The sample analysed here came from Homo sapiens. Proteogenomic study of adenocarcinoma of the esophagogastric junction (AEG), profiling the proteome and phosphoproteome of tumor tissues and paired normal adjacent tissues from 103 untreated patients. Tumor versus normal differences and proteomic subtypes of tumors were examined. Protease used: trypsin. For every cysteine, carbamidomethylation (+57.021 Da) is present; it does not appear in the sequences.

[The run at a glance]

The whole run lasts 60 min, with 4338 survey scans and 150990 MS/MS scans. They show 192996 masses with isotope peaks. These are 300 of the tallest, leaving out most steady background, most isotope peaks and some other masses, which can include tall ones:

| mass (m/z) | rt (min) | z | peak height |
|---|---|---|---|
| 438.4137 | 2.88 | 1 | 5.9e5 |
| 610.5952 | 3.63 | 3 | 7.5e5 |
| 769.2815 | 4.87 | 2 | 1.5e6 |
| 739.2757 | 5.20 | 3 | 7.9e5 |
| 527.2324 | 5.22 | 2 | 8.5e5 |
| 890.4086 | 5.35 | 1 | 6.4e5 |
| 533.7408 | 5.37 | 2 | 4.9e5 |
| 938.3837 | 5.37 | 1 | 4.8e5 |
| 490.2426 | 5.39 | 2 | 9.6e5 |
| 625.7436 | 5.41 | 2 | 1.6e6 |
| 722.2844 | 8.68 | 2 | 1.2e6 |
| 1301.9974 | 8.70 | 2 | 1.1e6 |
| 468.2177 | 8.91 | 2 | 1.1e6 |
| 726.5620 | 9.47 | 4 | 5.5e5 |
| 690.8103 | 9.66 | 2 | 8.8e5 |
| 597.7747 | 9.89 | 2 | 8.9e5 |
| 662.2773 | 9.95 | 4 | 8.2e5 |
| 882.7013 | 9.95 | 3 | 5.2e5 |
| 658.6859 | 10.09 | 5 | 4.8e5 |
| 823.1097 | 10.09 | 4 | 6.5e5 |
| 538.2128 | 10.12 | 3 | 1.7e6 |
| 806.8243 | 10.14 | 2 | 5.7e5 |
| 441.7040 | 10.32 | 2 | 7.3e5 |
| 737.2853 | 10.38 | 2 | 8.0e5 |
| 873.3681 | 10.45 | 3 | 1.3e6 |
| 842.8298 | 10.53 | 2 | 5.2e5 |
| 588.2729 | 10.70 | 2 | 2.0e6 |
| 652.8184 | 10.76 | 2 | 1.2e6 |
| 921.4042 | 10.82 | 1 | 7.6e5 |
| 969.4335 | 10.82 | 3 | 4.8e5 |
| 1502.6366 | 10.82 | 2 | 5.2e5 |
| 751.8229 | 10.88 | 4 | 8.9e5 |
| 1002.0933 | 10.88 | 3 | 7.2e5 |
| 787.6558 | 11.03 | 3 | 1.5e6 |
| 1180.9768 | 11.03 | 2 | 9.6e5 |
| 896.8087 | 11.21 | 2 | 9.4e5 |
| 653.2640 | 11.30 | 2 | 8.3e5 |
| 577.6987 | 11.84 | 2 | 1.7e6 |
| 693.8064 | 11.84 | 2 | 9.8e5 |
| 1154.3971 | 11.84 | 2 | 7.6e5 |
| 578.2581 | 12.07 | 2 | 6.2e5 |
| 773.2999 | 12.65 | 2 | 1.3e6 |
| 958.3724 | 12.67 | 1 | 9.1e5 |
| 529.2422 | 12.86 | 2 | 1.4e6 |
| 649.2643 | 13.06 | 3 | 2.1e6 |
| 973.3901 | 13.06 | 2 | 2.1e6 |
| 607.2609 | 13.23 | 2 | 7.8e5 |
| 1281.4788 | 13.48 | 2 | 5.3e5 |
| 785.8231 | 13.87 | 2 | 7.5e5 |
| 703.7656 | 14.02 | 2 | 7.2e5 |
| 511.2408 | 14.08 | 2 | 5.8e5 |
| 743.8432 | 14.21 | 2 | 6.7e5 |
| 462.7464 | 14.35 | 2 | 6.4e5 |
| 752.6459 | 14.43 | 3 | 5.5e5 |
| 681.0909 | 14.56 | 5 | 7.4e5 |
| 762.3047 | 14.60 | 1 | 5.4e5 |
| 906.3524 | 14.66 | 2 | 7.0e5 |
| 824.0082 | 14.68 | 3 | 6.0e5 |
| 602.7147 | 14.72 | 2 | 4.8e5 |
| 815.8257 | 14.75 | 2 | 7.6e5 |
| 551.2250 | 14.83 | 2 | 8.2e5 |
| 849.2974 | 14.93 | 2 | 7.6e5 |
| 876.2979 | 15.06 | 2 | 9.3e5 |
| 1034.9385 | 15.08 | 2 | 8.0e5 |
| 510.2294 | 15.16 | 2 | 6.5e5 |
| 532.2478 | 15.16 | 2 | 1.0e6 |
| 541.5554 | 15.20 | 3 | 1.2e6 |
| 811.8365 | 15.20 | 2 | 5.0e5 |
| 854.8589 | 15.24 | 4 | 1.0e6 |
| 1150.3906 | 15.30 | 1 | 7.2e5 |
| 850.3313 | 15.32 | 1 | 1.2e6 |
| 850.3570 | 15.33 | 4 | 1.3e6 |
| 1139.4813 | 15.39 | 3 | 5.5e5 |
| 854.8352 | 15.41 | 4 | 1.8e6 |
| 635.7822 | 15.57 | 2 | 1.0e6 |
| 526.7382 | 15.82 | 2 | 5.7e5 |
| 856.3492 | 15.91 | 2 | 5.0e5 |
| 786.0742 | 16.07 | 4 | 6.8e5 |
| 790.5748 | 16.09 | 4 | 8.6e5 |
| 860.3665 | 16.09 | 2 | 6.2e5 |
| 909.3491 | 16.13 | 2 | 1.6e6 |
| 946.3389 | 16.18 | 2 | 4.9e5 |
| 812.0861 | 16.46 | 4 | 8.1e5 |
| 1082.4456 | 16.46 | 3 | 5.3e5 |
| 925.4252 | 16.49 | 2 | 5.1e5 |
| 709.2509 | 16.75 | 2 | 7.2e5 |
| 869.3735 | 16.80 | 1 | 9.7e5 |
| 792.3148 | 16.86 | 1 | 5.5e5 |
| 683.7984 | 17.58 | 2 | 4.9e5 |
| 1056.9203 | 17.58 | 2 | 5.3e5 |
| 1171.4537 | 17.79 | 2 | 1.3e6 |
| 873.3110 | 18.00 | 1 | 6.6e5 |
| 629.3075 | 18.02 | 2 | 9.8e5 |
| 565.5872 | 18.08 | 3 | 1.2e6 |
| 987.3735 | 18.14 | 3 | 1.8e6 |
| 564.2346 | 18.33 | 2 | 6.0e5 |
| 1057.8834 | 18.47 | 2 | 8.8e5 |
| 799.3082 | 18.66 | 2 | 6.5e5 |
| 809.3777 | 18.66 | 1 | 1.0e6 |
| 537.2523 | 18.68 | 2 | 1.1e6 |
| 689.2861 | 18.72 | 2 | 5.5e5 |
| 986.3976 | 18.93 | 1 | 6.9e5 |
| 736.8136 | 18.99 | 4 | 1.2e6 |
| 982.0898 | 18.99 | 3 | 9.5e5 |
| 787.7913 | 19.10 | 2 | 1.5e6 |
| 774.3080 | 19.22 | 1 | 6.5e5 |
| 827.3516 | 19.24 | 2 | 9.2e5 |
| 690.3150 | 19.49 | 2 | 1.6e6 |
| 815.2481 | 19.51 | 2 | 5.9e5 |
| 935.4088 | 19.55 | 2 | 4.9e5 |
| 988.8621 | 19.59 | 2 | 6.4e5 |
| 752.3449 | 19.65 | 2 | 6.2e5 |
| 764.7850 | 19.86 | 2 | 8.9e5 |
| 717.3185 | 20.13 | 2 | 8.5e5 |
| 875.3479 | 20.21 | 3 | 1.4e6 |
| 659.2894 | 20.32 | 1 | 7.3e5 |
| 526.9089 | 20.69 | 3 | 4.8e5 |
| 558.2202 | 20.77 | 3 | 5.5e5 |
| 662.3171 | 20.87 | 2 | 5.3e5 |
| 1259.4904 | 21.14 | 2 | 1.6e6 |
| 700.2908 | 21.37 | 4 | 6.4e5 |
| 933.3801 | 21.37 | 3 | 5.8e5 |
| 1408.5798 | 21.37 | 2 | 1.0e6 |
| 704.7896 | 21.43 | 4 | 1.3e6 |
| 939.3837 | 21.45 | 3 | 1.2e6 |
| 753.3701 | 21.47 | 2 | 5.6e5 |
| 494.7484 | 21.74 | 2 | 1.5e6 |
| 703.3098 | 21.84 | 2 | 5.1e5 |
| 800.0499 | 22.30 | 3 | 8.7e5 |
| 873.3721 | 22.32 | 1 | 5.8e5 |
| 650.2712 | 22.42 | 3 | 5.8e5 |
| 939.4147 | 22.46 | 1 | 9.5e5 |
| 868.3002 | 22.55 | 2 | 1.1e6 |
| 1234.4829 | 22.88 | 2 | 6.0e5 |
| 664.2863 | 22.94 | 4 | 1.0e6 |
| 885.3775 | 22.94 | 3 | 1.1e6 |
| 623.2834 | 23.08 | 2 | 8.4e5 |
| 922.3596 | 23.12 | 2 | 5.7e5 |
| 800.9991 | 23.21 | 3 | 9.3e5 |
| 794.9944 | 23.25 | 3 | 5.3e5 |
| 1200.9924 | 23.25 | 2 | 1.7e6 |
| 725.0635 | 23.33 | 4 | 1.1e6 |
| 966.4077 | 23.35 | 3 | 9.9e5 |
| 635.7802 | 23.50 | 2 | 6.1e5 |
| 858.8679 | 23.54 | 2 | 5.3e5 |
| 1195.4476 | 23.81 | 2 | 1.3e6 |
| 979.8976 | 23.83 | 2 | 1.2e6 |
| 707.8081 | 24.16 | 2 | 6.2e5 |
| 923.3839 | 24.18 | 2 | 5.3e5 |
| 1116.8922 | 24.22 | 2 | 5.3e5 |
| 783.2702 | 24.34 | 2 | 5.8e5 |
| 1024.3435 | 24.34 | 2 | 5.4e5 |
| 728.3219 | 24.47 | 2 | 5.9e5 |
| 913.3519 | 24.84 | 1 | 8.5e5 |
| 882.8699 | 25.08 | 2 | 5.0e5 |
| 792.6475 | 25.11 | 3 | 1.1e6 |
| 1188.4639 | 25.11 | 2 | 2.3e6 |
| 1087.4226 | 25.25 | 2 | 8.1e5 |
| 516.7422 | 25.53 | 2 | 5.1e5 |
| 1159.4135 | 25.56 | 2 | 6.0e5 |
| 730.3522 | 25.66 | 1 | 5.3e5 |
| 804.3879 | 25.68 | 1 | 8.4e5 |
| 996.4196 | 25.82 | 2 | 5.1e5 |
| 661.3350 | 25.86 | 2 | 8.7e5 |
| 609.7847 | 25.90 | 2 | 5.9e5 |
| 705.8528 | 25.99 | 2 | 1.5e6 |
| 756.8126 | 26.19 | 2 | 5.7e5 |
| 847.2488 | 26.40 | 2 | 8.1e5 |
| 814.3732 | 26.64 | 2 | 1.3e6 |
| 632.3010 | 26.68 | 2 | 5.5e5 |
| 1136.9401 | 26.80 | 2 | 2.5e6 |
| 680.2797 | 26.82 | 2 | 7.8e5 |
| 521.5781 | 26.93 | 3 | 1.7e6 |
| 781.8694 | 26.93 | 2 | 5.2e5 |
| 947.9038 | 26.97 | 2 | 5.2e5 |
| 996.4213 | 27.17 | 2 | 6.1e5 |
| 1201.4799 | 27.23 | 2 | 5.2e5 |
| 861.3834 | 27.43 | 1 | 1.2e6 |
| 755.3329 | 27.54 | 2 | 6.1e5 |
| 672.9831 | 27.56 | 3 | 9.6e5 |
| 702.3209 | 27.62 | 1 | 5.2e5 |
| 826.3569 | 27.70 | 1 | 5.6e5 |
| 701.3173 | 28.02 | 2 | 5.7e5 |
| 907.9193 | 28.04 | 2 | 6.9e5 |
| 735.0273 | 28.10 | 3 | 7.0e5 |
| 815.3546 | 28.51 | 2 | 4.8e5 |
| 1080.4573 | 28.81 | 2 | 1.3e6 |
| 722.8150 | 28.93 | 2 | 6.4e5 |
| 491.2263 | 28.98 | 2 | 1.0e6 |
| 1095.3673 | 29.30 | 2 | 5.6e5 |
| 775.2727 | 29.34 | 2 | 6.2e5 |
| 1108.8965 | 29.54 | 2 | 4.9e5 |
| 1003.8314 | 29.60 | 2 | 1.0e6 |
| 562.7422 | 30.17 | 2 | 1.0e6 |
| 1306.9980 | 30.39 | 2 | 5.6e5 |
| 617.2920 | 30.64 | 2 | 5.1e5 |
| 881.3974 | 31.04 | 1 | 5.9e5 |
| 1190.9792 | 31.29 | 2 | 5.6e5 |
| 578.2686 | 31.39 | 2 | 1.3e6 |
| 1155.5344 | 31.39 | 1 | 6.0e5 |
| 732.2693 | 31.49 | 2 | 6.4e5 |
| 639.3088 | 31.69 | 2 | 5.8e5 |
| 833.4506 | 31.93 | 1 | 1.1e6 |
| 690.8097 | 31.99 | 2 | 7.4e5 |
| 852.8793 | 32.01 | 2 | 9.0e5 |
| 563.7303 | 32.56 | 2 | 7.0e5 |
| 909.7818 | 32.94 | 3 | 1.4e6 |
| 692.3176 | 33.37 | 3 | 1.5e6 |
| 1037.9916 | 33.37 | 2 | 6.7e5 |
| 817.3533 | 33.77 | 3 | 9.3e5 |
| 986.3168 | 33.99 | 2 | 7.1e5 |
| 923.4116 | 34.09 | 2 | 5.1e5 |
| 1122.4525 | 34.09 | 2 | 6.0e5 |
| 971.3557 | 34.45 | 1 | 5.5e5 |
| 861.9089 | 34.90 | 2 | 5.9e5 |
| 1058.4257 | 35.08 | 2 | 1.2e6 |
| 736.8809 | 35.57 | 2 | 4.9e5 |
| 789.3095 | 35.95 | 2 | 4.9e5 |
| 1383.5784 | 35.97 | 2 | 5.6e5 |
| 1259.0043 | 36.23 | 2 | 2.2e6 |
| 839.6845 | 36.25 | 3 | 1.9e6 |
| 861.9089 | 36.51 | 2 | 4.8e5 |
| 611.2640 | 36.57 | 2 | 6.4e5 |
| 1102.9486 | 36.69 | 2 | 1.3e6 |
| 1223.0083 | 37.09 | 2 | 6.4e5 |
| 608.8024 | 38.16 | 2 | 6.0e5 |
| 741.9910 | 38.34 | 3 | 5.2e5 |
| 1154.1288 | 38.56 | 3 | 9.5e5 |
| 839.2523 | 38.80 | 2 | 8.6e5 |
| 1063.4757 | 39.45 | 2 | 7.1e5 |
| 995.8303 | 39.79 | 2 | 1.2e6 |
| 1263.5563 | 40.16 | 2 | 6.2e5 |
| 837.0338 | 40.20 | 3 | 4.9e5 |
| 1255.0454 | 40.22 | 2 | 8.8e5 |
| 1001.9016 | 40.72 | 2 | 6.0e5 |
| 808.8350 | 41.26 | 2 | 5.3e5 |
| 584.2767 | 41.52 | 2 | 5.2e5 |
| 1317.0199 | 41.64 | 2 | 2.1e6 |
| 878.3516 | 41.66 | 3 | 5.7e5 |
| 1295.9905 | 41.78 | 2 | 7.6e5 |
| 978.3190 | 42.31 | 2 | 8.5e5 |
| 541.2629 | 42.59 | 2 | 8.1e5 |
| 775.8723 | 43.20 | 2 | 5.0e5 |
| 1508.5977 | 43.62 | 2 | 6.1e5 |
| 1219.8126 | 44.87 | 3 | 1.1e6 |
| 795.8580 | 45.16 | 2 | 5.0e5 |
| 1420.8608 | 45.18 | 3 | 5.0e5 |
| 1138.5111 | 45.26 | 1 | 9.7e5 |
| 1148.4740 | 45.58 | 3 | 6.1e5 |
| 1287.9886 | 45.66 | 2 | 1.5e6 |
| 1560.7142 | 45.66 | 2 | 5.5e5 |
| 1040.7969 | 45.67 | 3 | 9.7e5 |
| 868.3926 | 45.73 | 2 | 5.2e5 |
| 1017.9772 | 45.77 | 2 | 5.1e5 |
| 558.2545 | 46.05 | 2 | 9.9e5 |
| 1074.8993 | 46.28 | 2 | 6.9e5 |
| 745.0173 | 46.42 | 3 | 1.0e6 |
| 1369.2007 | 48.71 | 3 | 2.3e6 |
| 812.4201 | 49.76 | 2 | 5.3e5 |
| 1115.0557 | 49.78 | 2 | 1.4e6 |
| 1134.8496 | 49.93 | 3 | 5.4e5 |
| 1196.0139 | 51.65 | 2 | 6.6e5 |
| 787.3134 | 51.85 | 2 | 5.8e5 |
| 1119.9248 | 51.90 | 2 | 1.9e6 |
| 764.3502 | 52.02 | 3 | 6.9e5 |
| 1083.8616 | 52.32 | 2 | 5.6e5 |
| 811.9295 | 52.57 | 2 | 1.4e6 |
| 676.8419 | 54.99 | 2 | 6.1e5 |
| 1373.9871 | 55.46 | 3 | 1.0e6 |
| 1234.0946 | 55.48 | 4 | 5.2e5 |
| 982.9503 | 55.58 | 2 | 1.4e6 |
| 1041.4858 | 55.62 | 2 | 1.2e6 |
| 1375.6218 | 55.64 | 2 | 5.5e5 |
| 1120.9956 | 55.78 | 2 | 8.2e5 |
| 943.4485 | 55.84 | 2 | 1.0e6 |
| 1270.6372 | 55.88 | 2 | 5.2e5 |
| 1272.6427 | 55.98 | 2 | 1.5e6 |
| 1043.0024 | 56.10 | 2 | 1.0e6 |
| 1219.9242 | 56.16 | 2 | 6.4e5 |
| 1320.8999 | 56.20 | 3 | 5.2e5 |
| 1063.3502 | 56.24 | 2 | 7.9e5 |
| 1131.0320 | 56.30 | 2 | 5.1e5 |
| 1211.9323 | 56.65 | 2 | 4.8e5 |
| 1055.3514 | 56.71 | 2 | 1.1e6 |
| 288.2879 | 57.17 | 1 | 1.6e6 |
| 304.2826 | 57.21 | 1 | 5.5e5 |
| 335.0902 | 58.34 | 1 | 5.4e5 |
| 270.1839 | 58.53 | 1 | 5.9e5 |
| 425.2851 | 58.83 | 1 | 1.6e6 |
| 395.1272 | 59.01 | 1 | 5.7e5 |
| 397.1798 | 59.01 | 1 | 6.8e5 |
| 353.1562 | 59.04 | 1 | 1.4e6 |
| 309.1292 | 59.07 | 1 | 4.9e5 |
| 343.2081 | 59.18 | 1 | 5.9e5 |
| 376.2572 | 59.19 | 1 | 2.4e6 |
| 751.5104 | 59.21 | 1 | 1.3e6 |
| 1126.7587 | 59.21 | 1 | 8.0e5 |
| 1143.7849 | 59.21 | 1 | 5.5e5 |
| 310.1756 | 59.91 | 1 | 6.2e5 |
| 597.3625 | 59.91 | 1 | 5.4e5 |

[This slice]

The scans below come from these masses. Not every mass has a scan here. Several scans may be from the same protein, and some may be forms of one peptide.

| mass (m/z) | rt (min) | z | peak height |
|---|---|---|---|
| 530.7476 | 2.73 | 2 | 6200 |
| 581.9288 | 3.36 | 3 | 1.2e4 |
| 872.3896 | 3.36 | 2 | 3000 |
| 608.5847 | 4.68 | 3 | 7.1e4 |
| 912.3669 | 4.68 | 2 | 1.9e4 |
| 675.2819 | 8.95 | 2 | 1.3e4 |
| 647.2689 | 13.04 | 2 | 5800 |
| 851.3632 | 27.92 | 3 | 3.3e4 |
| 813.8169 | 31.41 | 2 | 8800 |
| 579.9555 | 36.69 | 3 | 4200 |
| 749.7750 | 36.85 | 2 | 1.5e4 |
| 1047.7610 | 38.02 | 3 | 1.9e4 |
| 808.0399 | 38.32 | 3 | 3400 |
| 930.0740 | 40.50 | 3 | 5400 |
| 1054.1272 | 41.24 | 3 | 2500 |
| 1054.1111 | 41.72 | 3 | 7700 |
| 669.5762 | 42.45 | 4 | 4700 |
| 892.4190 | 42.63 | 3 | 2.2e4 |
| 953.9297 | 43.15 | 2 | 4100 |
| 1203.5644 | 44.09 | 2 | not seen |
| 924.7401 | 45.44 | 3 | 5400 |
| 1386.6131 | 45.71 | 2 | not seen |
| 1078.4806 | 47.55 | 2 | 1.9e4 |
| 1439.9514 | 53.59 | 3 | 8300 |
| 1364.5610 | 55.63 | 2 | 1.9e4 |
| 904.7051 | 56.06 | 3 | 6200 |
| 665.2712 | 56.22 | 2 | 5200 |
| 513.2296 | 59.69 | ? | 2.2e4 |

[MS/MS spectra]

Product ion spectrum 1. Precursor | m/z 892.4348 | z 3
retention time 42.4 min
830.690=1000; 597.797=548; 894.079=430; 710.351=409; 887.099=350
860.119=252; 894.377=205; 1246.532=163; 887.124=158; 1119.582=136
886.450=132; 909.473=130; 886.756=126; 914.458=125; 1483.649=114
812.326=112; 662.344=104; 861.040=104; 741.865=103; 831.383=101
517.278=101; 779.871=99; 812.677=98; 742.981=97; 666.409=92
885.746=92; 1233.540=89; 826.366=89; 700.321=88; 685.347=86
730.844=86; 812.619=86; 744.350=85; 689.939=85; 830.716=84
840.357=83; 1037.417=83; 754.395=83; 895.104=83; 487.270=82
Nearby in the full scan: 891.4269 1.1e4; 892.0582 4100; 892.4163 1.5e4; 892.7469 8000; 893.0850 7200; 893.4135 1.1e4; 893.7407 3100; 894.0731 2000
Annotation:
666.409,y5
886.450,p-H2O³⁺
886.756,p-NH3³⁺
Suggested sequence: HS(ph)PLSSGISTPVTNVSPMHLQHIR, 25%; alternatively HSPLSSGISTPVTNVS(ph)PMHLQHIR, 10%; alternatively HSPLS(ph)SGISTPVTNVSPMHLQHIR, 5%; alternatively HSPLSS(ph)GISTPVTNVSPMHLQHIR, 5%
Too few site-determining ions to place the modification firmly.
Protein: KN motif and ankyrin repeat domain-containing protein 1 (KANK1, Q14678), if the peptide is right

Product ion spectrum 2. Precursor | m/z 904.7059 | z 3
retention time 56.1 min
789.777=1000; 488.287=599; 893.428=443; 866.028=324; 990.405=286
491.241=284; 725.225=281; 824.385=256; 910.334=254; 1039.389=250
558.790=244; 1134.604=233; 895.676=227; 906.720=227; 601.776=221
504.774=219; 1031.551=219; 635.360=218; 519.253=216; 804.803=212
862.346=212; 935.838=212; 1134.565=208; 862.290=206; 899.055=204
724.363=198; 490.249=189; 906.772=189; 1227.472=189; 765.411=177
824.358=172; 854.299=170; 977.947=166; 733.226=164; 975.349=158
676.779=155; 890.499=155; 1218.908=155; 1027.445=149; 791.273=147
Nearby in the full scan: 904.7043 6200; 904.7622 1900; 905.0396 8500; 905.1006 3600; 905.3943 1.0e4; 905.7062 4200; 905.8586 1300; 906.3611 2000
Annotation:
488.287,y4
558.790,y9-H2O²⁺
635.360,y5
733.226,b11²⁺
789.777,b12²⁺
804.803,b13-H3PO4²⁺
893.428,y7
899.055,p-NH3³⁺
910.334,b14²⁺
990.405,b16-H3PO4²⁺
1039.389,b16²⁺
1134.604,y9
Suggested sequence: KELS(ph)EES(ph)EDEELQLEEFPMLK, 90%
Protein: DnaJ homolog subfamily C member 2 (DNAJC2, Q99543)

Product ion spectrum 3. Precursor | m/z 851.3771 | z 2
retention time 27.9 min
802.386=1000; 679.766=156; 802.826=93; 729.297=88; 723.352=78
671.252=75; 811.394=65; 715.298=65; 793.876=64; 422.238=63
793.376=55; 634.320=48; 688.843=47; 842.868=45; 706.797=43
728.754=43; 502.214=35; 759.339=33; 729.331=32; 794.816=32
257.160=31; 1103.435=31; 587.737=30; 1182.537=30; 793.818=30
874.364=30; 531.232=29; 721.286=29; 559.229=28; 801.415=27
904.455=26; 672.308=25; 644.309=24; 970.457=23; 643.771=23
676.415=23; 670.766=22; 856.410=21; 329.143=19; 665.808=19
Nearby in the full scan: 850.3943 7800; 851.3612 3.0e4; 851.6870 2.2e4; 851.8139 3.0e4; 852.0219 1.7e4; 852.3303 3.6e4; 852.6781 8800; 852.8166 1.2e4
Annotation:
257.160,y2-H2O
329.143,b4-H3PO4
422.238,y3
634.320,y5
688.843,y11²⁺
723.352,y12-H3PO4²⁺
729.331,b13-H3PO4²⁺
802.386,p-H3PO4²⁺
842.868,p-NH3²⁺
856.410,b8-H3PO4
904.455,y7
970.457,b9-H3PO4
1182.537,b11-H3PO4
Suggested sequence: SAS(ph)TEELRNPDFQK, 85%; alternatively S(ph)ASTEELRNPDFQK, 10%
Too few site-determining ions to place the modification firmly.
Protein: KN motif and ankyrin repeat domain-containing protein 1 (KANK1, Q14678)

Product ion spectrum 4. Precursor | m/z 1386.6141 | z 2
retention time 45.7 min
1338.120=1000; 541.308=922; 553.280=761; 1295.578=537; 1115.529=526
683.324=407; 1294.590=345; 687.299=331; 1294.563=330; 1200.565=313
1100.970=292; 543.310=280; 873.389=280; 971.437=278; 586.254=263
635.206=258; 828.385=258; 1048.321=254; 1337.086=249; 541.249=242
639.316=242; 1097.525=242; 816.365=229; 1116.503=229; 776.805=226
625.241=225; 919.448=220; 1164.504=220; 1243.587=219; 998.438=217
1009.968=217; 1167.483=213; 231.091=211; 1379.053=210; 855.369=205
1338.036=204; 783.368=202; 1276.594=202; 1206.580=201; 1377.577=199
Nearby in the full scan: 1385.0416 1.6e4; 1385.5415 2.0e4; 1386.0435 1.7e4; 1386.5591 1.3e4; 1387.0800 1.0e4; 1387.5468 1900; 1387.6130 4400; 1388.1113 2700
Annotation:
553.280,y5
683.324,b8-H2O
783.368,y7
816.365,b9
855.369,b10-H2O
873.389,b10
971.437,y9
1097.525,b12-H2O
1100.970,y20²⁺
1115.529,b12
1243.587,y25-H3PO4²⁺
1276.594,y12-H2O
1294.590,y12
Suggested sequence: TSVLGGGEDGIEPVS(ph)PPEGMTEPGHSR, 90%
Protein: Nuclear receptor corepressor 2 (NCOR2, Q9Y618)

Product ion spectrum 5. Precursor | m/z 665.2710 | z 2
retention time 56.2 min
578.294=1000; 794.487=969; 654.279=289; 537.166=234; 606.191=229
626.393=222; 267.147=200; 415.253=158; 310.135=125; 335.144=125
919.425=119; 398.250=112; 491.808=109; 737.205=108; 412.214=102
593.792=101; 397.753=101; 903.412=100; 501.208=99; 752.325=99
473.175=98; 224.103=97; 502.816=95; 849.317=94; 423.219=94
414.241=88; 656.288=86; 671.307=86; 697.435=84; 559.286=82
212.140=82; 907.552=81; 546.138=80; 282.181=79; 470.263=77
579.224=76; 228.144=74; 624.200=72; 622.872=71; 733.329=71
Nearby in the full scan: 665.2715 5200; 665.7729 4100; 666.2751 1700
Annotation:
224.103,b3-H3PO4
537.166,b5
578.294,y5
606.191,b6-H2O
624.200,b6
654.279,b7-H3PO4
849.317,b8
919.425,b10-H3PO4
Suggested sequence: S(ph)PGNTSQPPAFF, 95%
Protein: Nuclear receptor corepressor 2 (NCOR2, Q9Y618)

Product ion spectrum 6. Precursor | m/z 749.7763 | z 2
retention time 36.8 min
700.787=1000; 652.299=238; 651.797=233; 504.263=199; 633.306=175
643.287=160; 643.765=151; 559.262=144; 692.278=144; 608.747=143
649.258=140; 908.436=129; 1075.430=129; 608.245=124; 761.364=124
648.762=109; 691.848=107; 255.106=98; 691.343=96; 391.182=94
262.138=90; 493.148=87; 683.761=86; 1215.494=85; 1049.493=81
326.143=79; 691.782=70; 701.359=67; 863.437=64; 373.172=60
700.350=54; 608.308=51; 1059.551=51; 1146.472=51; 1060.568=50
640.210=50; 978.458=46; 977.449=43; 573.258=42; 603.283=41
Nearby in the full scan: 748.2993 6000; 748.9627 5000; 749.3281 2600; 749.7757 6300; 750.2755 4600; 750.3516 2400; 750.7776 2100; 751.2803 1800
Annotation:
255.106,b3-H3PO4
262.138,y2
326.143,b4-H3PO4
373.172,y3-H2O
391.182,y3
493.148,b5-H3PO4
504.263,y4
608.245,y10-H3PO4²⁺
608.747,y10-H3PO4²⁺ 13C
633.306,y5
640.210,b6-H3PO4
643.765,y11-H3PO4²⁺
700.787,p-H3PO4²⁺
761.364,y6
908.436,y7
977.449,y8-H3PO4
978.458,y8-H3PO4 13C
1075.430,y8
1146.472,y9
1215.494,y10-H3PO4
Suggested sequence: NAS(ph)AS(ph)FQELEDK, 99%
Protein: DnaJ homolog subfamily C member 2 (DNAJC2, Q99543)

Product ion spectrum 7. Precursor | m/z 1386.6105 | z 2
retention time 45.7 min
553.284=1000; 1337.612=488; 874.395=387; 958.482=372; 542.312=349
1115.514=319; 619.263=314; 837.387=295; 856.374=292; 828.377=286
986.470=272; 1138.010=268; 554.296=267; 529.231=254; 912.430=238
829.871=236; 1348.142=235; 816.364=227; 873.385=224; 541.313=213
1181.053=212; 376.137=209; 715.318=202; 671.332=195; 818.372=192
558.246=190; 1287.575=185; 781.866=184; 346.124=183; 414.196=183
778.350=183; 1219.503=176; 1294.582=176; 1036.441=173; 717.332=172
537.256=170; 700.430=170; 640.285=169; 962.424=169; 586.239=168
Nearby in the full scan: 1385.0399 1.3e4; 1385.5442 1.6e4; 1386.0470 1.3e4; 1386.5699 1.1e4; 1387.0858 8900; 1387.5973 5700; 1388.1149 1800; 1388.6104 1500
Same precursor as scan 4 and at about the same time. Shared peaks include scan 4's b9, b10, b12, y5 and y12.
Annotation:
553.284,y5
554.296,b7-H2O
816.364,b9
873.385,b10
958.482,a11
986.470,b11
1036.441,y19²⁺
1115.514,b12
1294.582,y12
1337.612,p-H3PO4²⁺
Suggested sequence: TSVLGGGEDGIEPVS(ph)PPEGMTEPGHSR, 90%
Protein: Nuclear receptor corepressor 2 (NCOR2, Q9Y618)

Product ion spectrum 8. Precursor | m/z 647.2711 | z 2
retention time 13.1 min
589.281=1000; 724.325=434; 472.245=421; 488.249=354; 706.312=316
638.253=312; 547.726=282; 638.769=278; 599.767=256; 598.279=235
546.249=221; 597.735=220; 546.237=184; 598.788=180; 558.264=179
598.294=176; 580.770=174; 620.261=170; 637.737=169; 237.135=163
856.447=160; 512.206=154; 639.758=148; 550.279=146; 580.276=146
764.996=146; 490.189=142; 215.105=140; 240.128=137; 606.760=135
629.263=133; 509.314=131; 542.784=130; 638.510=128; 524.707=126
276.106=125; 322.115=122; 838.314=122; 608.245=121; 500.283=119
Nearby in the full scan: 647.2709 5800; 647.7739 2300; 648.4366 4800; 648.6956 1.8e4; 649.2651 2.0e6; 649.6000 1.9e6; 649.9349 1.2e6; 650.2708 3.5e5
Annotation:
322.115,b3-H2O
472.245,y6
546.249,y11²⁺
598.294,p-H3PO4²⁺
638.769,p-NH3²⁺
724.325,b7-H3PO4
856.447,y10-H3PO4
Suggested sequence: SDHTLTS(ph)PGGGGK, 40%; alternatively SDHT(ph)LTSPGGGGK, 35%; alternatively SDHTLT(ph)SPGGGGK, 10%
Too few site-determining ions to place the modification firmly.
Protein: Nuclear receptor corepressor 2 (NCOR2, Q9Y618)

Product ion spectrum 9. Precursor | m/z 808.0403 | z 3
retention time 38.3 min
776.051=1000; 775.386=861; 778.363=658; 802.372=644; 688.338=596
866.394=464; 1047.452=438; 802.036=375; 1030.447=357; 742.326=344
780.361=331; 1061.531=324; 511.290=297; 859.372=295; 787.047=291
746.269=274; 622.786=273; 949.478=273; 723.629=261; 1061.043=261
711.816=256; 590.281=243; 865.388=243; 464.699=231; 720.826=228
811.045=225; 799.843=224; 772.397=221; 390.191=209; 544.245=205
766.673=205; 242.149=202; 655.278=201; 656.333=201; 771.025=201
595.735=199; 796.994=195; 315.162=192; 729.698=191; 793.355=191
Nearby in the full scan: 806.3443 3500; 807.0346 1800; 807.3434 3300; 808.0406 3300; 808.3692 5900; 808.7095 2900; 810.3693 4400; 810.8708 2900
Annotation:
464.699,b9-H2O²⁺
590.281,y10²⁺
688.338,y12²⁺
720.826,b14-H2O²⁺
775.386,p-H3PO4³⁺
778.363,y6
802.036,p-H2O³⁺
802.372,p-NH3³⁺
859.372,b8
865.388,y7
949.478,b10-H3PO4
1047.452,b10
Suggested sequence: HS(ph)PLSSGISTPVTNVSPM(ox)HLQH, 40%; alternatively HSPLS(ph)SGISTPVTNVSPM(ox)HLQH, 10%; alternatively HSPLSS(ph)GISTPVTNVSPM(ox)HLQH, 10%
Too few site-determining ions to place the modification firmly.
Protein: KN motif and ankyrin repeat domain-containing protein 1 (KANK1, Q14678), if the peptide is right

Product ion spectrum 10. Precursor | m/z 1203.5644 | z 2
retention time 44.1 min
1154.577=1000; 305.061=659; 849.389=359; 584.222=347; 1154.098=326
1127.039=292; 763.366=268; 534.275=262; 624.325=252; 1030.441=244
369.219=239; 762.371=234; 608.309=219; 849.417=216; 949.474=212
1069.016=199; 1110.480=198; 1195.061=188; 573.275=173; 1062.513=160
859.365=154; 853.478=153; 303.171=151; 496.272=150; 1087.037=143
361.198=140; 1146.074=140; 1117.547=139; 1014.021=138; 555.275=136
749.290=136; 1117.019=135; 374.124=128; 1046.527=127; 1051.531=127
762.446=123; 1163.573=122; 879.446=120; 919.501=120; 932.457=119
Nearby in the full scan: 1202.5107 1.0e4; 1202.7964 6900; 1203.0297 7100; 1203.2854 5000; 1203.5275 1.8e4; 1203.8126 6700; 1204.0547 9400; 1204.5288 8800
Annotation:
305.061,b2
374.124,a3
534.275,y4
584.222,b5-H2O
762.371,y6
859.365,b8
949.474,b10-H3PO4
1046.527,b11-H3PO4
1051.531,y20²⁺
1062.513,y9
1117.019,b21-H2O²⁺
1154.577,p-H3PO4²⁺
1163.573,y10
1195.061,p-NH3²⁺
Suggested sequence: HS(ph)PLSSGISTPVTNVSPMHLQH, 90%
Protein: KN motif and ankyrin repeat domain-containing protein 1 (KANK1, Q14678)

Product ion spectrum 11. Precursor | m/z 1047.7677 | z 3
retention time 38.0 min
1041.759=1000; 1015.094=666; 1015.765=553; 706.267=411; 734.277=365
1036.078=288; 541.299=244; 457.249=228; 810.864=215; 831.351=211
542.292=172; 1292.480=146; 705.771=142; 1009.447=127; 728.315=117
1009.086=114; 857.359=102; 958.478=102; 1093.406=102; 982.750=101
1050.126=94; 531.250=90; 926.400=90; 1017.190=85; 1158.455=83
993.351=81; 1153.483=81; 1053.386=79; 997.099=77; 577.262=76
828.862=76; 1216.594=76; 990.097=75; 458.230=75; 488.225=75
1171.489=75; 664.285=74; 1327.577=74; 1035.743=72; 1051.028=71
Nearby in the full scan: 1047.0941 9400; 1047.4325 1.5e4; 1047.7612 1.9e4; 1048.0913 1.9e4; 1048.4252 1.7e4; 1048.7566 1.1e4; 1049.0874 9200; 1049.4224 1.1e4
Annotation:
541.299,y5
577.262,b5
664.285,b6
926.400,y17-H3PO4²⁺
1015.094,p-H3PO4³⁺
1041.759,p-H2O³⁺
1292.480,b22-NH3²⁺
Suggested sequence: EYGNISYDLHHEDSEDAEETS(ph)VPEAPK, 35%; alternatively EYGNISYDLHHEDSEDAEET(ph)SVPEAPK, 15%; alternatively EYGNISYDLHHEDS(ph)EDAEETSVPEAPK, 5%
Too few site-determining ions to place the modification firmly.
Protein: Transmembrane protein 185B (TMEM185B, Q9H7F4), if the peptide is right

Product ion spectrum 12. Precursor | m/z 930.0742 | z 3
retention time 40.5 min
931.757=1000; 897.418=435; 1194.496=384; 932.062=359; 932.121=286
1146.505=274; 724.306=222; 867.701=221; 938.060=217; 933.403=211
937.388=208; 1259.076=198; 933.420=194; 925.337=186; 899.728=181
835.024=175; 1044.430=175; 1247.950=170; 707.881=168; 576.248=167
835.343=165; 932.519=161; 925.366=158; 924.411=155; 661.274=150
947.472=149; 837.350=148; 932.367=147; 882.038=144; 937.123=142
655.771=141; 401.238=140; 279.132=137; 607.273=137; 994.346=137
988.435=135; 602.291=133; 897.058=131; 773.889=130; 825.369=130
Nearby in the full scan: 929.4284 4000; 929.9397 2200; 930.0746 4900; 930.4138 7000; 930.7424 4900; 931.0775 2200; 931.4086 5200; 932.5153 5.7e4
Annotation:
401.238,b4
607.273,y11²⁺
837.350,y15²⁺
897.418,p-H3PO4³⁺
924.411,p-NH3³⁺
1044.430,y19²⁺
1194.496,y23²⁺
Suggested sequence: TSVLGGGEDGIEPVS(ph)PPEGM(ox)TEPGHSR, 30%; alternatively TSVLGGGEDGIEPVSPPEGM(ox)TEPGHS(ph)R, 15%; alternatively TSVLGGGEDGIEPVSPPEGM(ox)T(ph)EPGHSR, 15%
Too few site-determining ions to place the modification firmly.
Protein: Nuclear receptor corepressor 2 (NCOR2, Q9Y618), if the peptide is right

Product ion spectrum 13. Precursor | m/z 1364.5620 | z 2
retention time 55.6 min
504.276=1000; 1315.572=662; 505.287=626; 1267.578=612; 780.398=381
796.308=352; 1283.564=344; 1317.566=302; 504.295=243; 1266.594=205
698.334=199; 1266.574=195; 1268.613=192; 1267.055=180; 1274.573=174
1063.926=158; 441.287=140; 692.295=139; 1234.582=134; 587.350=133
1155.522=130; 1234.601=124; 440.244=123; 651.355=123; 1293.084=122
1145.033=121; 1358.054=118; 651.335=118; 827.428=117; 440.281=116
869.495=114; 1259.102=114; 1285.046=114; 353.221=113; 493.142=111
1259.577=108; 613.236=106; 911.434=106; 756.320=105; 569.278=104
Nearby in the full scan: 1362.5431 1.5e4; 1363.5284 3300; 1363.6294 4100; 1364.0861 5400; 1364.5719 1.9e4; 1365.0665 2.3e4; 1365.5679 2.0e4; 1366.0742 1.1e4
Annotation:
353.221,b3-H2O
440.244,b4-H3PO4
504.276,y4
651.355,y5
698.334,b6-H3PO4
780.398,y6
796.308,b6
1063.926,b17-H3PO4²⁺
1315.572,p-H3PO4²⁺
Suggested sequence: KELS(ph)EES(ph)EDEELQLEEFPM(ox)LK, 90%
Protein: DnaJ homolog subfamily C member 2 (DNAJC2, Q99543)

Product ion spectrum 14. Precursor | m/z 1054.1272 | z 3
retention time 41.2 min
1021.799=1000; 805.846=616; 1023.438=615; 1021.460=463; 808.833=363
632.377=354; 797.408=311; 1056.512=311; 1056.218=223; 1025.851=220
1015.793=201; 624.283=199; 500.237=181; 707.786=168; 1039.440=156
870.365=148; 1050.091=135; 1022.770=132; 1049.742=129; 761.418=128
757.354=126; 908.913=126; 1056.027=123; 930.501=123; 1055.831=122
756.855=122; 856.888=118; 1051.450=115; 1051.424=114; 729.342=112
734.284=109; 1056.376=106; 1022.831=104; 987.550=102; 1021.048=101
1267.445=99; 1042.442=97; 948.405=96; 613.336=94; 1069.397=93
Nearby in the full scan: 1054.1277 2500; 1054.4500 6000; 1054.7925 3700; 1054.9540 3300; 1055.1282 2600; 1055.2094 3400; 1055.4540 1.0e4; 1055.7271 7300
Annotation:
500.237,y4
613.336,y5
624.283,y11²⁺
707.786,y12²⁺
756.855,y14-H3PO4²⁺
757.354,y14-H3PO4²⁺ 13C
797.408,y7
805.846,y14²⁺
870.365,y15²⁺
948.405,y17²⁺
1021.460,p-H3PO4³⁺
1021.799,p-H3PO4³⁺ 13C
1039.440,b10
1051.450,y9
Suggested sequence: SLGYHGSSYSPEGVEPVS(ph)PVSS(ph)PSLTHDK, 70%; alternatively SLGYHGSSYSPEGVEPVS(ph)PVS(ph)SPSLTHDK, 15%
Too few site-determining ions to place the modification firmly.
Protein: Nuclear receptor corepressor 2 (NCOR2, Q9Y618)

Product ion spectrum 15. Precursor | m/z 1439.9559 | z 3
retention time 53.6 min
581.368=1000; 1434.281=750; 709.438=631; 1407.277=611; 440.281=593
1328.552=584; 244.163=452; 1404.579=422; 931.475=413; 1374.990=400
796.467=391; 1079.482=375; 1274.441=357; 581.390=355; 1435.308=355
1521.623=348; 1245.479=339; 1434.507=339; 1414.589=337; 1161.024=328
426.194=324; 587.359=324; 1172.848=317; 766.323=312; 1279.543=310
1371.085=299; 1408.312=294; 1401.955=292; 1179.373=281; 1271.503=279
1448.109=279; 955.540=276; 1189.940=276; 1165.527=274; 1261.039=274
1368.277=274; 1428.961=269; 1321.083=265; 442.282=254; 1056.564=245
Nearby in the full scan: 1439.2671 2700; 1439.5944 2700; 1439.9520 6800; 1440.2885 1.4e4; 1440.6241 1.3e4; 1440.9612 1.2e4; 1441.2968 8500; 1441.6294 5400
Annotation: nothing assigned
Suggested sequence: no peptide assigned

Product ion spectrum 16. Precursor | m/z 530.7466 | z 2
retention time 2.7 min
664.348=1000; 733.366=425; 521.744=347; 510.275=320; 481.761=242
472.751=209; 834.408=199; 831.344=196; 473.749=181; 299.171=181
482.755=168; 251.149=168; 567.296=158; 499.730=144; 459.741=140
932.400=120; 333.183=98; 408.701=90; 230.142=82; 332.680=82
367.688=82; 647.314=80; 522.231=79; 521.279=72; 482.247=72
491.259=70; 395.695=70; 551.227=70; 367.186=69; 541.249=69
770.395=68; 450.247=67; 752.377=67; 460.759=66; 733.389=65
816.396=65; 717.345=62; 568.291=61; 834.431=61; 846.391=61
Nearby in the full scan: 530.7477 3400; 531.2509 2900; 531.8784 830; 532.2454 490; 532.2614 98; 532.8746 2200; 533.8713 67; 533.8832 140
Annotation:
299.171,b3-H3PO4
332.680,y6²⁺
367.186,y7-H3PO4²⁺
481.761,p-H3PO4²⁺
510.275,y4
521.744,p-H2O²⁺
522.231,p-NH3²⁺
551.227,b5
567.296,y5
647.314,y6-NH3
664.348,y6
733.366,y7-H3PO4
831.344,y7
834.431,y8-H3PO4
932.400,y8
Suggested sequence: KTS(ph)PGPTHR, 99%
Protein: KN motif and ankyrin repeat domain-containing protein 1 (KANK1, Q14678)

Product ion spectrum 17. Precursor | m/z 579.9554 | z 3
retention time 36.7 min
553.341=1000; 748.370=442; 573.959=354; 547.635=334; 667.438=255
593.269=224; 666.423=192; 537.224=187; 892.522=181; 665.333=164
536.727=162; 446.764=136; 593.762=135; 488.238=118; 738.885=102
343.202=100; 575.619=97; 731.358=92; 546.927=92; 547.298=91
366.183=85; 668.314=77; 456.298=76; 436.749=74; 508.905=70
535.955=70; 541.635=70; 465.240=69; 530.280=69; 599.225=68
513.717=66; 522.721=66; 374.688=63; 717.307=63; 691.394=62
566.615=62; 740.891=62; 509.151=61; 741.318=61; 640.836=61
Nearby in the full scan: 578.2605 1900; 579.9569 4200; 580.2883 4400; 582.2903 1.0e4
Annotation:
343.202,y3
374.688,b6-H3PO4²⁺
446.764,y8²⁺
456.298,y4
536.727,b8²⁺
537.224,b8²⁺ 13C
547.298,p-H3PO4³⁺
553.341,y5
573.959,p-H2O³⁺
593.269,b9²⁺
665.333,b5
666.423,y6
691.394,y12-H3PO4²⁺
748.370,b6-H3PO4
892.522,y8
Suggested sequence: EELRHT(ph)PELPLAPR, 99%
Protein: Nuclear receptor corepressor 2 (NCOR2, Q9Y618)

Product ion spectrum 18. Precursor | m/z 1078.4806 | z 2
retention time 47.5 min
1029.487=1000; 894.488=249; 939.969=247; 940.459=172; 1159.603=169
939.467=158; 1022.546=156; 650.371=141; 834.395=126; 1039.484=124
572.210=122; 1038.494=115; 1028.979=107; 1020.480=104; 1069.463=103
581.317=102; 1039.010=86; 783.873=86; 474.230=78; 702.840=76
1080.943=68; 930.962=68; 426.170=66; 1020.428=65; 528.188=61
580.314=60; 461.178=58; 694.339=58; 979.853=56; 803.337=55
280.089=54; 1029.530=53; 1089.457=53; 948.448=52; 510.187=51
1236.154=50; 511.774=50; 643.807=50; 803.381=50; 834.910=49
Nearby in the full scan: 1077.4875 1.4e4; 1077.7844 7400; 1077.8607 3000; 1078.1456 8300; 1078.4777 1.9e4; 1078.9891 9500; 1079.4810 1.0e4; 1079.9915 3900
Annotation:
511.774,y10²⁺
572.210,b5-H2O
580.314,y11²⁺
650.371,y6
783.873,y14²⁺
834.395,y15²⁺
894.488,y8
930.962,y17-NH3²⁺
939.467,y17²⁺
939.969,y17²⁺ 13C
1022.546,y10
1029.487,p-H3PO4²⁺
1069.463,p-H2O²⁺
1159.603,y11
Suggested sequence: (pyro)-QS(ph)PLTYEDHGAPFAGHLPR, 90%
Protein: Nuclear receptor corepressor 2 (NCOR2, Q9Y618)

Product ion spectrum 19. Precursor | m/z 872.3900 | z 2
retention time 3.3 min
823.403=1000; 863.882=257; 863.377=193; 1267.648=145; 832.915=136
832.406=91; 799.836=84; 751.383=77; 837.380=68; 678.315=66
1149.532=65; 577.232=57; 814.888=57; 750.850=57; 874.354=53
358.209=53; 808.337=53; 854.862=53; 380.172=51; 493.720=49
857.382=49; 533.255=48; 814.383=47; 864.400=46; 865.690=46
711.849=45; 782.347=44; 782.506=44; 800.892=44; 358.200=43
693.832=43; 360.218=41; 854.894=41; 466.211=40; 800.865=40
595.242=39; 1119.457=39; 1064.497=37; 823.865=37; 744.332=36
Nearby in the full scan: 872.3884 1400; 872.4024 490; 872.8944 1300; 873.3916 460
Annotation:
358.209,y3
577.232,b6-H2O
595.242,b6
751.383,y14-H3PO4²⁺
823.403,p-H3PO4²⁺
837.380,b9
863.377,p-H2O²⁺
863.882,p-NH3²⁺
1149.532,y10
1267.648,y12-H3PO4
Suggested sequence: GSPHSEGGKRS(ph)PEPNK, 90%
Protein: Nuclear receptor corepressor 2 (NCOR2, Q9Y618)

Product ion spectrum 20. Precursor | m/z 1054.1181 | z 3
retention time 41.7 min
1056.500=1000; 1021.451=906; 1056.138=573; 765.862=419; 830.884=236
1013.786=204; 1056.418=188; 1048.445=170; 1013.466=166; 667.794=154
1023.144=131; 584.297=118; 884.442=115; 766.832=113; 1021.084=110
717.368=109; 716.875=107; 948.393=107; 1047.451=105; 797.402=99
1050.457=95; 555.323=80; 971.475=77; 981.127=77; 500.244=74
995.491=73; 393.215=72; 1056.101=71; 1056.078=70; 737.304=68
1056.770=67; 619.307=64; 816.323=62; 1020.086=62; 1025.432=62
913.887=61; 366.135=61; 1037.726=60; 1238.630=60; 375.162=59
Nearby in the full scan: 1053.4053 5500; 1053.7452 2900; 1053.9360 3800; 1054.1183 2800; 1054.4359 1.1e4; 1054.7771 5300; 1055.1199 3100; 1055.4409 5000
Annotation:
500.244,y4
584.297,y11²⁺
667.794,y12²⁺
716.875,y14-H3PO4²⁺
765.862,y14²⁺
766.832,b15-H3PO4²⁺
797.402,y7
884.442,y8
913.887,b17²⁺
948.393,b18-H3PO4²⁺
971.475,y9
1021.451,p-H3PO4³⁺
1048.445,p-NH3³⁺
1056.500,y20-NH3²⁺
Suggested sequence: S(ph)LGYHGSSYSPEGVEPVS(ph)PVSSPSLTHDK, 45%; alternatively SLGYHGSSYS(ph)PEGVEPVS(ph)PVSSPSLTHDK, 20%; alternatively SLGYHGS(ph)SYSPEGVEPVS(ph)PVSSPSLTHDK, 10%; alternatively SLGYHGSS(ph)YSPEGVEPVS(ph)PVSSPSLTHDK, 10%
Too few site-determining ions to place the modification firmly.
Protein: Nuclear receptor corepressor 2 (NCOR2, Q9Y618)

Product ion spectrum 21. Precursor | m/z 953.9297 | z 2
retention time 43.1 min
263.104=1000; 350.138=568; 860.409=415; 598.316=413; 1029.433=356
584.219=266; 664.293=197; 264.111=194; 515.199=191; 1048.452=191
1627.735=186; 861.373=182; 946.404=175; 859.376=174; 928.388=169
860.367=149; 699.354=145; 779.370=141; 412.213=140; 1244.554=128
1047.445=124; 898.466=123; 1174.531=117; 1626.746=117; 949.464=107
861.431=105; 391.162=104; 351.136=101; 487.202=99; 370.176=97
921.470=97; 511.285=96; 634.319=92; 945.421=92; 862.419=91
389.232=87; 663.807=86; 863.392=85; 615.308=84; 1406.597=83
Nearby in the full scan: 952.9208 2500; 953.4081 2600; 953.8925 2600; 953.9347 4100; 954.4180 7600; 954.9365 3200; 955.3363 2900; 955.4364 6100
Relative to scan 10, the neutral mass is about 499.27 Da lighter. Recurring here: that scan's b8. Shifted by that mass: scan 10's y6 to 263.104 (y2 here), y10 to 664.293 (y6 here).
Annotation:
263.104,y2
350.138,y3
487.202,a4
511.285,int(PVTNV)
515.199,b4
584.219,b5-H2O
598.316,int(PVTNVS)
663.807,b13-H2O²⁺
664.293,y6
779.370,b15²⁺
859.376,b8
860.409,y8
862.419,b17-H2O²⁺
928.388,b9-H2O
945.421,p-NH3²⁺
946.404,b9
949.464,b10-H3PO4
1029.433,b10-H2O
1047.445,b10
1626.746,b16-H2O
1627.735,b16-NH3
Suggested sequence: HS(ph)PLSSGISTPVTNVSPM(ox), 85%
Protein: KN motif and ankyrin repeat domain-containing protein 1 (KANK1, Q14678)

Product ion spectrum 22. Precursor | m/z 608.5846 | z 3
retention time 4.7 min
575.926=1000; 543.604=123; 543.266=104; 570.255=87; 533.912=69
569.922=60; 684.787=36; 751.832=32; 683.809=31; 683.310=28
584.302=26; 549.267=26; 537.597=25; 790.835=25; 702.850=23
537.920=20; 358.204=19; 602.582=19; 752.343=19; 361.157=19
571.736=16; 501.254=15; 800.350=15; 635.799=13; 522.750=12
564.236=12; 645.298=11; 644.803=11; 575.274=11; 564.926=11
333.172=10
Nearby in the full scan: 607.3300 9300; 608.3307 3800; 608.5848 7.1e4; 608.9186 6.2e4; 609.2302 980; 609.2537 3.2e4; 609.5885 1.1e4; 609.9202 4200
Annotation:
358.204,y3
361.157,b4-H3PO4
533.912,y14³⁺
571.736,b11-H3PO4²⁺
575.274,y10²⁺
575.926,p-H3PO4³⁺
584.302,y5
602.582,p-H2O³⁺
683.310,y12²⁺
683.809,y12²⁺ 13C
684.787,b13-H3PO4²⁺
702.850,y13-H3PO4²⁺
751.832,y13²⁺
Suggested sequence: GS(ph)PHSEGGKRS(ph)PEPNK, 85%
Protein: Nuclear receptor corepressor 2 (NCOR2, Q9Y618)

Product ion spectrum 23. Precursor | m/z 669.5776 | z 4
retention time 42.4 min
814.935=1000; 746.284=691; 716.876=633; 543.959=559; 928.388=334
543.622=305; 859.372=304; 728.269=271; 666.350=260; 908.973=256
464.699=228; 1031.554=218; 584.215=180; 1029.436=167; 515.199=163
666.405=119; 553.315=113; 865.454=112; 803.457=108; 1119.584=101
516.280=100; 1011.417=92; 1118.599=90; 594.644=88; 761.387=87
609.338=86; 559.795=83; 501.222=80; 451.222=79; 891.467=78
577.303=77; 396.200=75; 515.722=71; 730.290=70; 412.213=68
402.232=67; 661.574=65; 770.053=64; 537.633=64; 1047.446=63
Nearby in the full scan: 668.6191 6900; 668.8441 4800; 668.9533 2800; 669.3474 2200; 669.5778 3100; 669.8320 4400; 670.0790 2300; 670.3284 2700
Relative to scan 10, this peptide measures about 269.17 Da heavier. Shared peaks include that scan's b8. Shifted by that mass: scan 10's y4 to 803.457 (y6 here), y6 to 1031.554 (y8 here).
Annotation:
402.232,y6²⁺
464.699,b9-H2O²⁺
515.199,b4
516.280,y8²⁺
543.622,y14³⁺
543.959,y14³⁺ 13C
553.315,y4
559.795,y9²⁺
577.303,y15³⁺
584.215,b5-H2O
609.338,y10²⁺
666.350,y11²⁺
666.405,y5
716.876,y12²⁺
728.269,b7-H2O
746.284,b7
761.387,b8-H3PO4
803.457,y6
814.935,y14²⁺
859.372,b8
865.454,y15²⁺
908.973,y16²⁺
928.388,b9-H2O
1029.436,b10-H2O
1031.554,y8
1047.446,b10
1118.599,y9
Suggested sequence: HS(ph)PLSSGISTPVTNVSPMHLQHIR, 95%
Protein: KN motif and ankyrin repeat domain-containing protein 1 (KANK1, Q14678)

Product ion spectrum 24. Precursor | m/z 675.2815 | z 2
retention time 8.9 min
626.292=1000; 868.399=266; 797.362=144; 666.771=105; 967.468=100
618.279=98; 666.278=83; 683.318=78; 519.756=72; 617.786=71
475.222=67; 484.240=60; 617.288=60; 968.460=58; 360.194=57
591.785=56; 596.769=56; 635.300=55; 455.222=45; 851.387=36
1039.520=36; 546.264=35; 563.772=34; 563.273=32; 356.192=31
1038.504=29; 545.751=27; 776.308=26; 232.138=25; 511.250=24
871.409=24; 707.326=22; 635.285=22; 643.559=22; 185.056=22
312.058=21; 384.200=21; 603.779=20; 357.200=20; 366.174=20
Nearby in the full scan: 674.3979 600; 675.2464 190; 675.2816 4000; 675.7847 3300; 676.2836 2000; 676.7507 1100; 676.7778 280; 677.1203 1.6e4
Annotation:
232.138,y2
312.058,b3
356.192,int(AVAN)
360.194,y3
455.222,b6-H3PO4
475.222,y4
484.240,y9²⁺
511.250,y10-NH3²⁺
519.756,y10²⁺
546.264,y5
563.273,y11²⁺
563.772,y11²⁺ 13C
591.785,y12²⁺
626.292,p-H3PO4²⁺
666.278,p-H2O²⁺
666.771,p-NH3²⁺
683.318,y6
797.362,y7
851.387,y8-NH3
868.399,y8
967.468,y9
1038.504,y10
Suggested sequence: S(ph)GSAVANHADQGR, 98%
Protein: E3 ubiquitin-protein ligase LNX (LNX1, Q8TBB1)

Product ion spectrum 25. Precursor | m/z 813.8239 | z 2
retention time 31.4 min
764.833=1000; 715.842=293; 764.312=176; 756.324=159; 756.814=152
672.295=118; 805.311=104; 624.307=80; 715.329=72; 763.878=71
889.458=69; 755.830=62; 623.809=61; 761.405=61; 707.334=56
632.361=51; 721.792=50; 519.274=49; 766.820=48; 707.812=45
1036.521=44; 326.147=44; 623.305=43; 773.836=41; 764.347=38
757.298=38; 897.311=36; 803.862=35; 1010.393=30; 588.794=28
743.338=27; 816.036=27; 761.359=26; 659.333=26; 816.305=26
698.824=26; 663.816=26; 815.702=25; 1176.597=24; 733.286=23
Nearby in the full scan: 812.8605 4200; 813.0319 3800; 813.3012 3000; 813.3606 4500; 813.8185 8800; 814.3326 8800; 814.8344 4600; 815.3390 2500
Against scan 6, the neutral mass is about 128.10 Da heavier. Shifted by that mass: that scan's y3 to 519.274 (y4 here), y4 to 632.361 (y5 here), y5 to 761.405 (y6 here), y6 to 889.458 (y7 here), y7 to 1036.521 (y8 here).
Annotation:
326.147,b4-H3PO4
519.274,y4
588.794,y10-H3PO4²⁺
632.361,y5
672.295,y11-H3PO4²⁺
707.812,y12-H3PO4²⁺
756.814,y12²⁺
761.405,y6
764.833,p-H3PO4²⁺
805.311,p-NH3²⁺
889.458,y7
897.311,b8-H3PO4
1010.393,b9-H3PO4
1036.521,y8
1176.597,y10-H3PO4
Suggested sequence: NAS(ph)AS(ph)FQELEDKK, 99%
Protein: DnaJ homolog subfamily C member 2 (DNAJC2, Q99543)

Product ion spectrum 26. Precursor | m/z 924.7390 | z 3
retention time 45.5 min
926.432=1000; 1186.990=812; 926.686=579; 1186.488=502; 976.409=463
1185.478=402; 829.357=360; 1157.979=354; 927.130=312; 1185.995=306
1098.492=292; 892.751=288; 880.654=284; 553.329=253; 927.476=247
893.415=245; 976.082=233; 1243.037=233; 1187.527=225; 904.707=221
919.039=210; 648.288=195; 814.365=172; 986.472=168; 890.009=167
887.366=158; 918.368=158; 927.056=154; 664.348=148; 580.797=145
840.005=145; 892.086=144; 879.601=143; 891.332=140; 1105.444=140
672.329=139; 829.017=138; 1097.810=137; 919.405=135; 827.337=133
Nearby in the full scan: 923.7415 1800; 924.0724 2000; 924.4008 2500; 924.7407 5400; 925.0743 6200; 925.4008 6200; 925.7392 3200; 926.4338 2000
Annotation:
829.357,y15²⁺
892.086,p-H3PO4³⁺
986.472,b11
1157.979,y22²⁺
1186.488,y23²⁺
1186.990,y23²⁺ 13C
1243.037,y24²⁺
Suggested sequence: TSVLGGGEDGIEPVSPPEGMT(ph)EPGHSR, 25%; alternatively TSVLGGGEDGIEPVS(ph)PPEGMTEPGHSR, 20%; alternatively TSVLGGGEDGIEPVSPPEGMTEPGHS(ph)R, 15%
Too few site-determining ions to place the modification firmly.
Protein: Nuclear receptor corepressor 2 (NCOR2, Q9Y618), if the peptide is right

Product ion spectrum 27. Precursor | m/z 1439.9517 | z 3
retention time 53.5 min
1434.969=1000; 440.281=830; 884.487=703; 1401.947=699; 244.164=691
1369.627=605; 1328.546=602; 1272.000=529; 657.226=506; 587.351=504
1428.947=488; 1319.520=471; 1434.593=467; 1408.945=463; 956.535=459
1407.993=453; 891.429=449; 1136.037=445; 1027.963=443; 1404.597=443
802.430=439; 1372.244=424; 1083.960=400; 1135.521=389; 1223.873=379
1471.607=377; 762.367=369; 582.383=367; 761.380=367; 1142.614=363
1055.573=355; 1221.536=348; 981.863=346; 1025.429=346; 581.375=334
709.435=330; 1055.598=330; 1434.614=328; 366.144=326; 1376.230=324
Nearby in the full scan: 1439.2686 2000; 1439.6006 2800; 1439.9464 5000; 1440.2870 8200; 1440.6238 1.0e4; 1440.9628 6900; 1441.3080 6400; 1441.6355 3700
Annotation: nothing assigned
Suggested sequence: no reliable match

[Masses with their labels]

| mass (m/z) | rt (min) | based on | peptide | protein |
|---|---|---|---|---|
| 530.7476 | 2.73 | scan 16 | KTS(ph)PGPTHR | KANK1 |
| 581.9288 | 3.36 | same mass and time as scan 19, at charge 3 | GSPHSEGGKRS(ph)PEPNK | NCOR2 |
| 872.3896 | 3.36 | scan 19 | GSPHSEGGKRS(ph)PEPNK | NCOR2 |
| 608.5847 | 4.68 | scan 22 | GS(ph)PHSEGGKRS(ph)PEPNK | NCOR2 |
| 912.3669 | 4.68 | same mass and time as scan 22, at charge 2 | GS(ph)PHSEGGKRS(ph)PEPNK | NCOR2 |
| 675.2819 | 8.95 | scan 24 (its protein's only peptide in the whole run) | S(ph)GSAVANHADQGR | LNX1 (rests on one peptide) |
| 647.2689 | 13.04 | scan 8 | SDHTLTS(ph)PGGGGK (site uncertain) | NCOR2 |
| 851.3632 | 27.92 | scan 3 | SAS(ph)TEELRNPDFQK (site uncertain) | KANK1 |
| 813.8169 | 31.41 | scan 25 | NAS(ph)AS(ph)FQELEDKK | DNAJC2 |
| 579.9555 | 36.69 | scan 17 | EELRHT(ph)PELPLAPR | NCOR2 |
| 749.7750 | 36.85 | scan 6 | NAS(ph)AS(ph)FQELEDK | DNAJC2 |
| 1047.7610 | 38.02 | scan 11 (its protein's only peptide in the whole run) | EYGNISYDLHHEDSEDAEETS(ph)VPEAPK (only a guess) | TMEM185B, if the peptide is right (rests on one peptide) |
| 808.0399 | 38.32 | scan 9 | HS(ph)PLSSGISTPVTNVSPM(ox)HLQH (only a guess) | KANK1, if the peptide is right |
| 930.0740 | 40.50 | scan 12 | TSVLGGGEDGIEPVS(ph)PPEGM(ox)TEPGHSR (only a guess) | NCOR2, if the peptide is right |
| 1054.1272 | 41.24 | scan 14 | SLGYHGSSYSPEGVEPVS(ph)PVSS(ph)PSLTHDK (site uncertain) | NCOR2 |
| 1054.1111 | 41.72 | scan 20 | S(ph)LGYHGSSYSPEGVEPVS(ph)PVSSPSLTHDK (site uncertain) | NCOR2 |
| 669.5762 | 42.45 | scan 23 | HS(ph)PLSSGISTPVTNVSPMHLQHIR | KANK1 |
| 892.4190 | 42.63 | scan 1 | HS(ph)PLSSGISTPVTNVSPMHLQHIR (only a guess) | KANK1, if the peptide is right |
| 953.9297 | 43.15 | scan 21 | HS(ph)PLSSGISTPVTNVSPM(ox) | KANK1 |
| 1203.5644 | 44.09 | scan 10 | HS(ph)PLSSGISTPVTNVSPMHLQH | KANK1 |
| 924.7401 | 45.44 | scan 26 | TSVLGGGEDGIEPVSPPEGMT(ph)EPGHSR (only a guess) | NCOR2, if the peptide is right |
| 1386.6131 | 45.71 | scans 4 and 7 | TSVLGGGEDGIEPVS(ph)PPEGMTEPGHSR | NCOR2 |
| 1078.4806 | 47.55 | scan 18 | (pyro)-QS(ph)PLTYEDHGAPFAGHLPR | NCOR2 |
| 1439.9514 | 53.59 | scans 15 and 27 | unknown | - |
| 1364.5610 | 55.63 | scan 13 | KELS(ph)EES(ph)EDEELQLEEFPM(ox)LK | DNAJC2 |
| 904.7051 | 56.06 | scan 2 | KELS(ph)EES(ph)EDEELQLEEFPMLK | DNAJC2 |
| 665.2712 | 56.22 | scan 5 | S(ph)PGNTSQPPAFF | NCOR2 |
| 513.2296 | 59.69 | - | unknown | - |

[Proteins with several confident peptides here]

- Scans 2, 6, 13 and 25: 3 peptides of DnaJ homolog subfamily C member 2 (DNAJC2, Q99543). These scans cover residues 45-77 of its 621 residues.
- Scans 3, 10, 16, 21 and 23: 5 peptides of KN motif and ankyrin repeat domain-containing protein 1 (KANK1, Q14678). These scans cover residues 241-264, 879-892 and 1340-1348 of its 1352 residues. Scans 1 and 9 may belong here too.
- Scans 4, 5, 7, 8, 14, 17, 18, 19, 20 and 22: 7 peptides of Nuclear receptor corepressor 2 (NCOR2, Q9Y618). These scans cover residues 1431-1444, 1538-1556, 2037-2065, 2193-2235, 2258-2269 and 2387-2399 of its 2514 residues. Scans 12 and 26 may belong here too.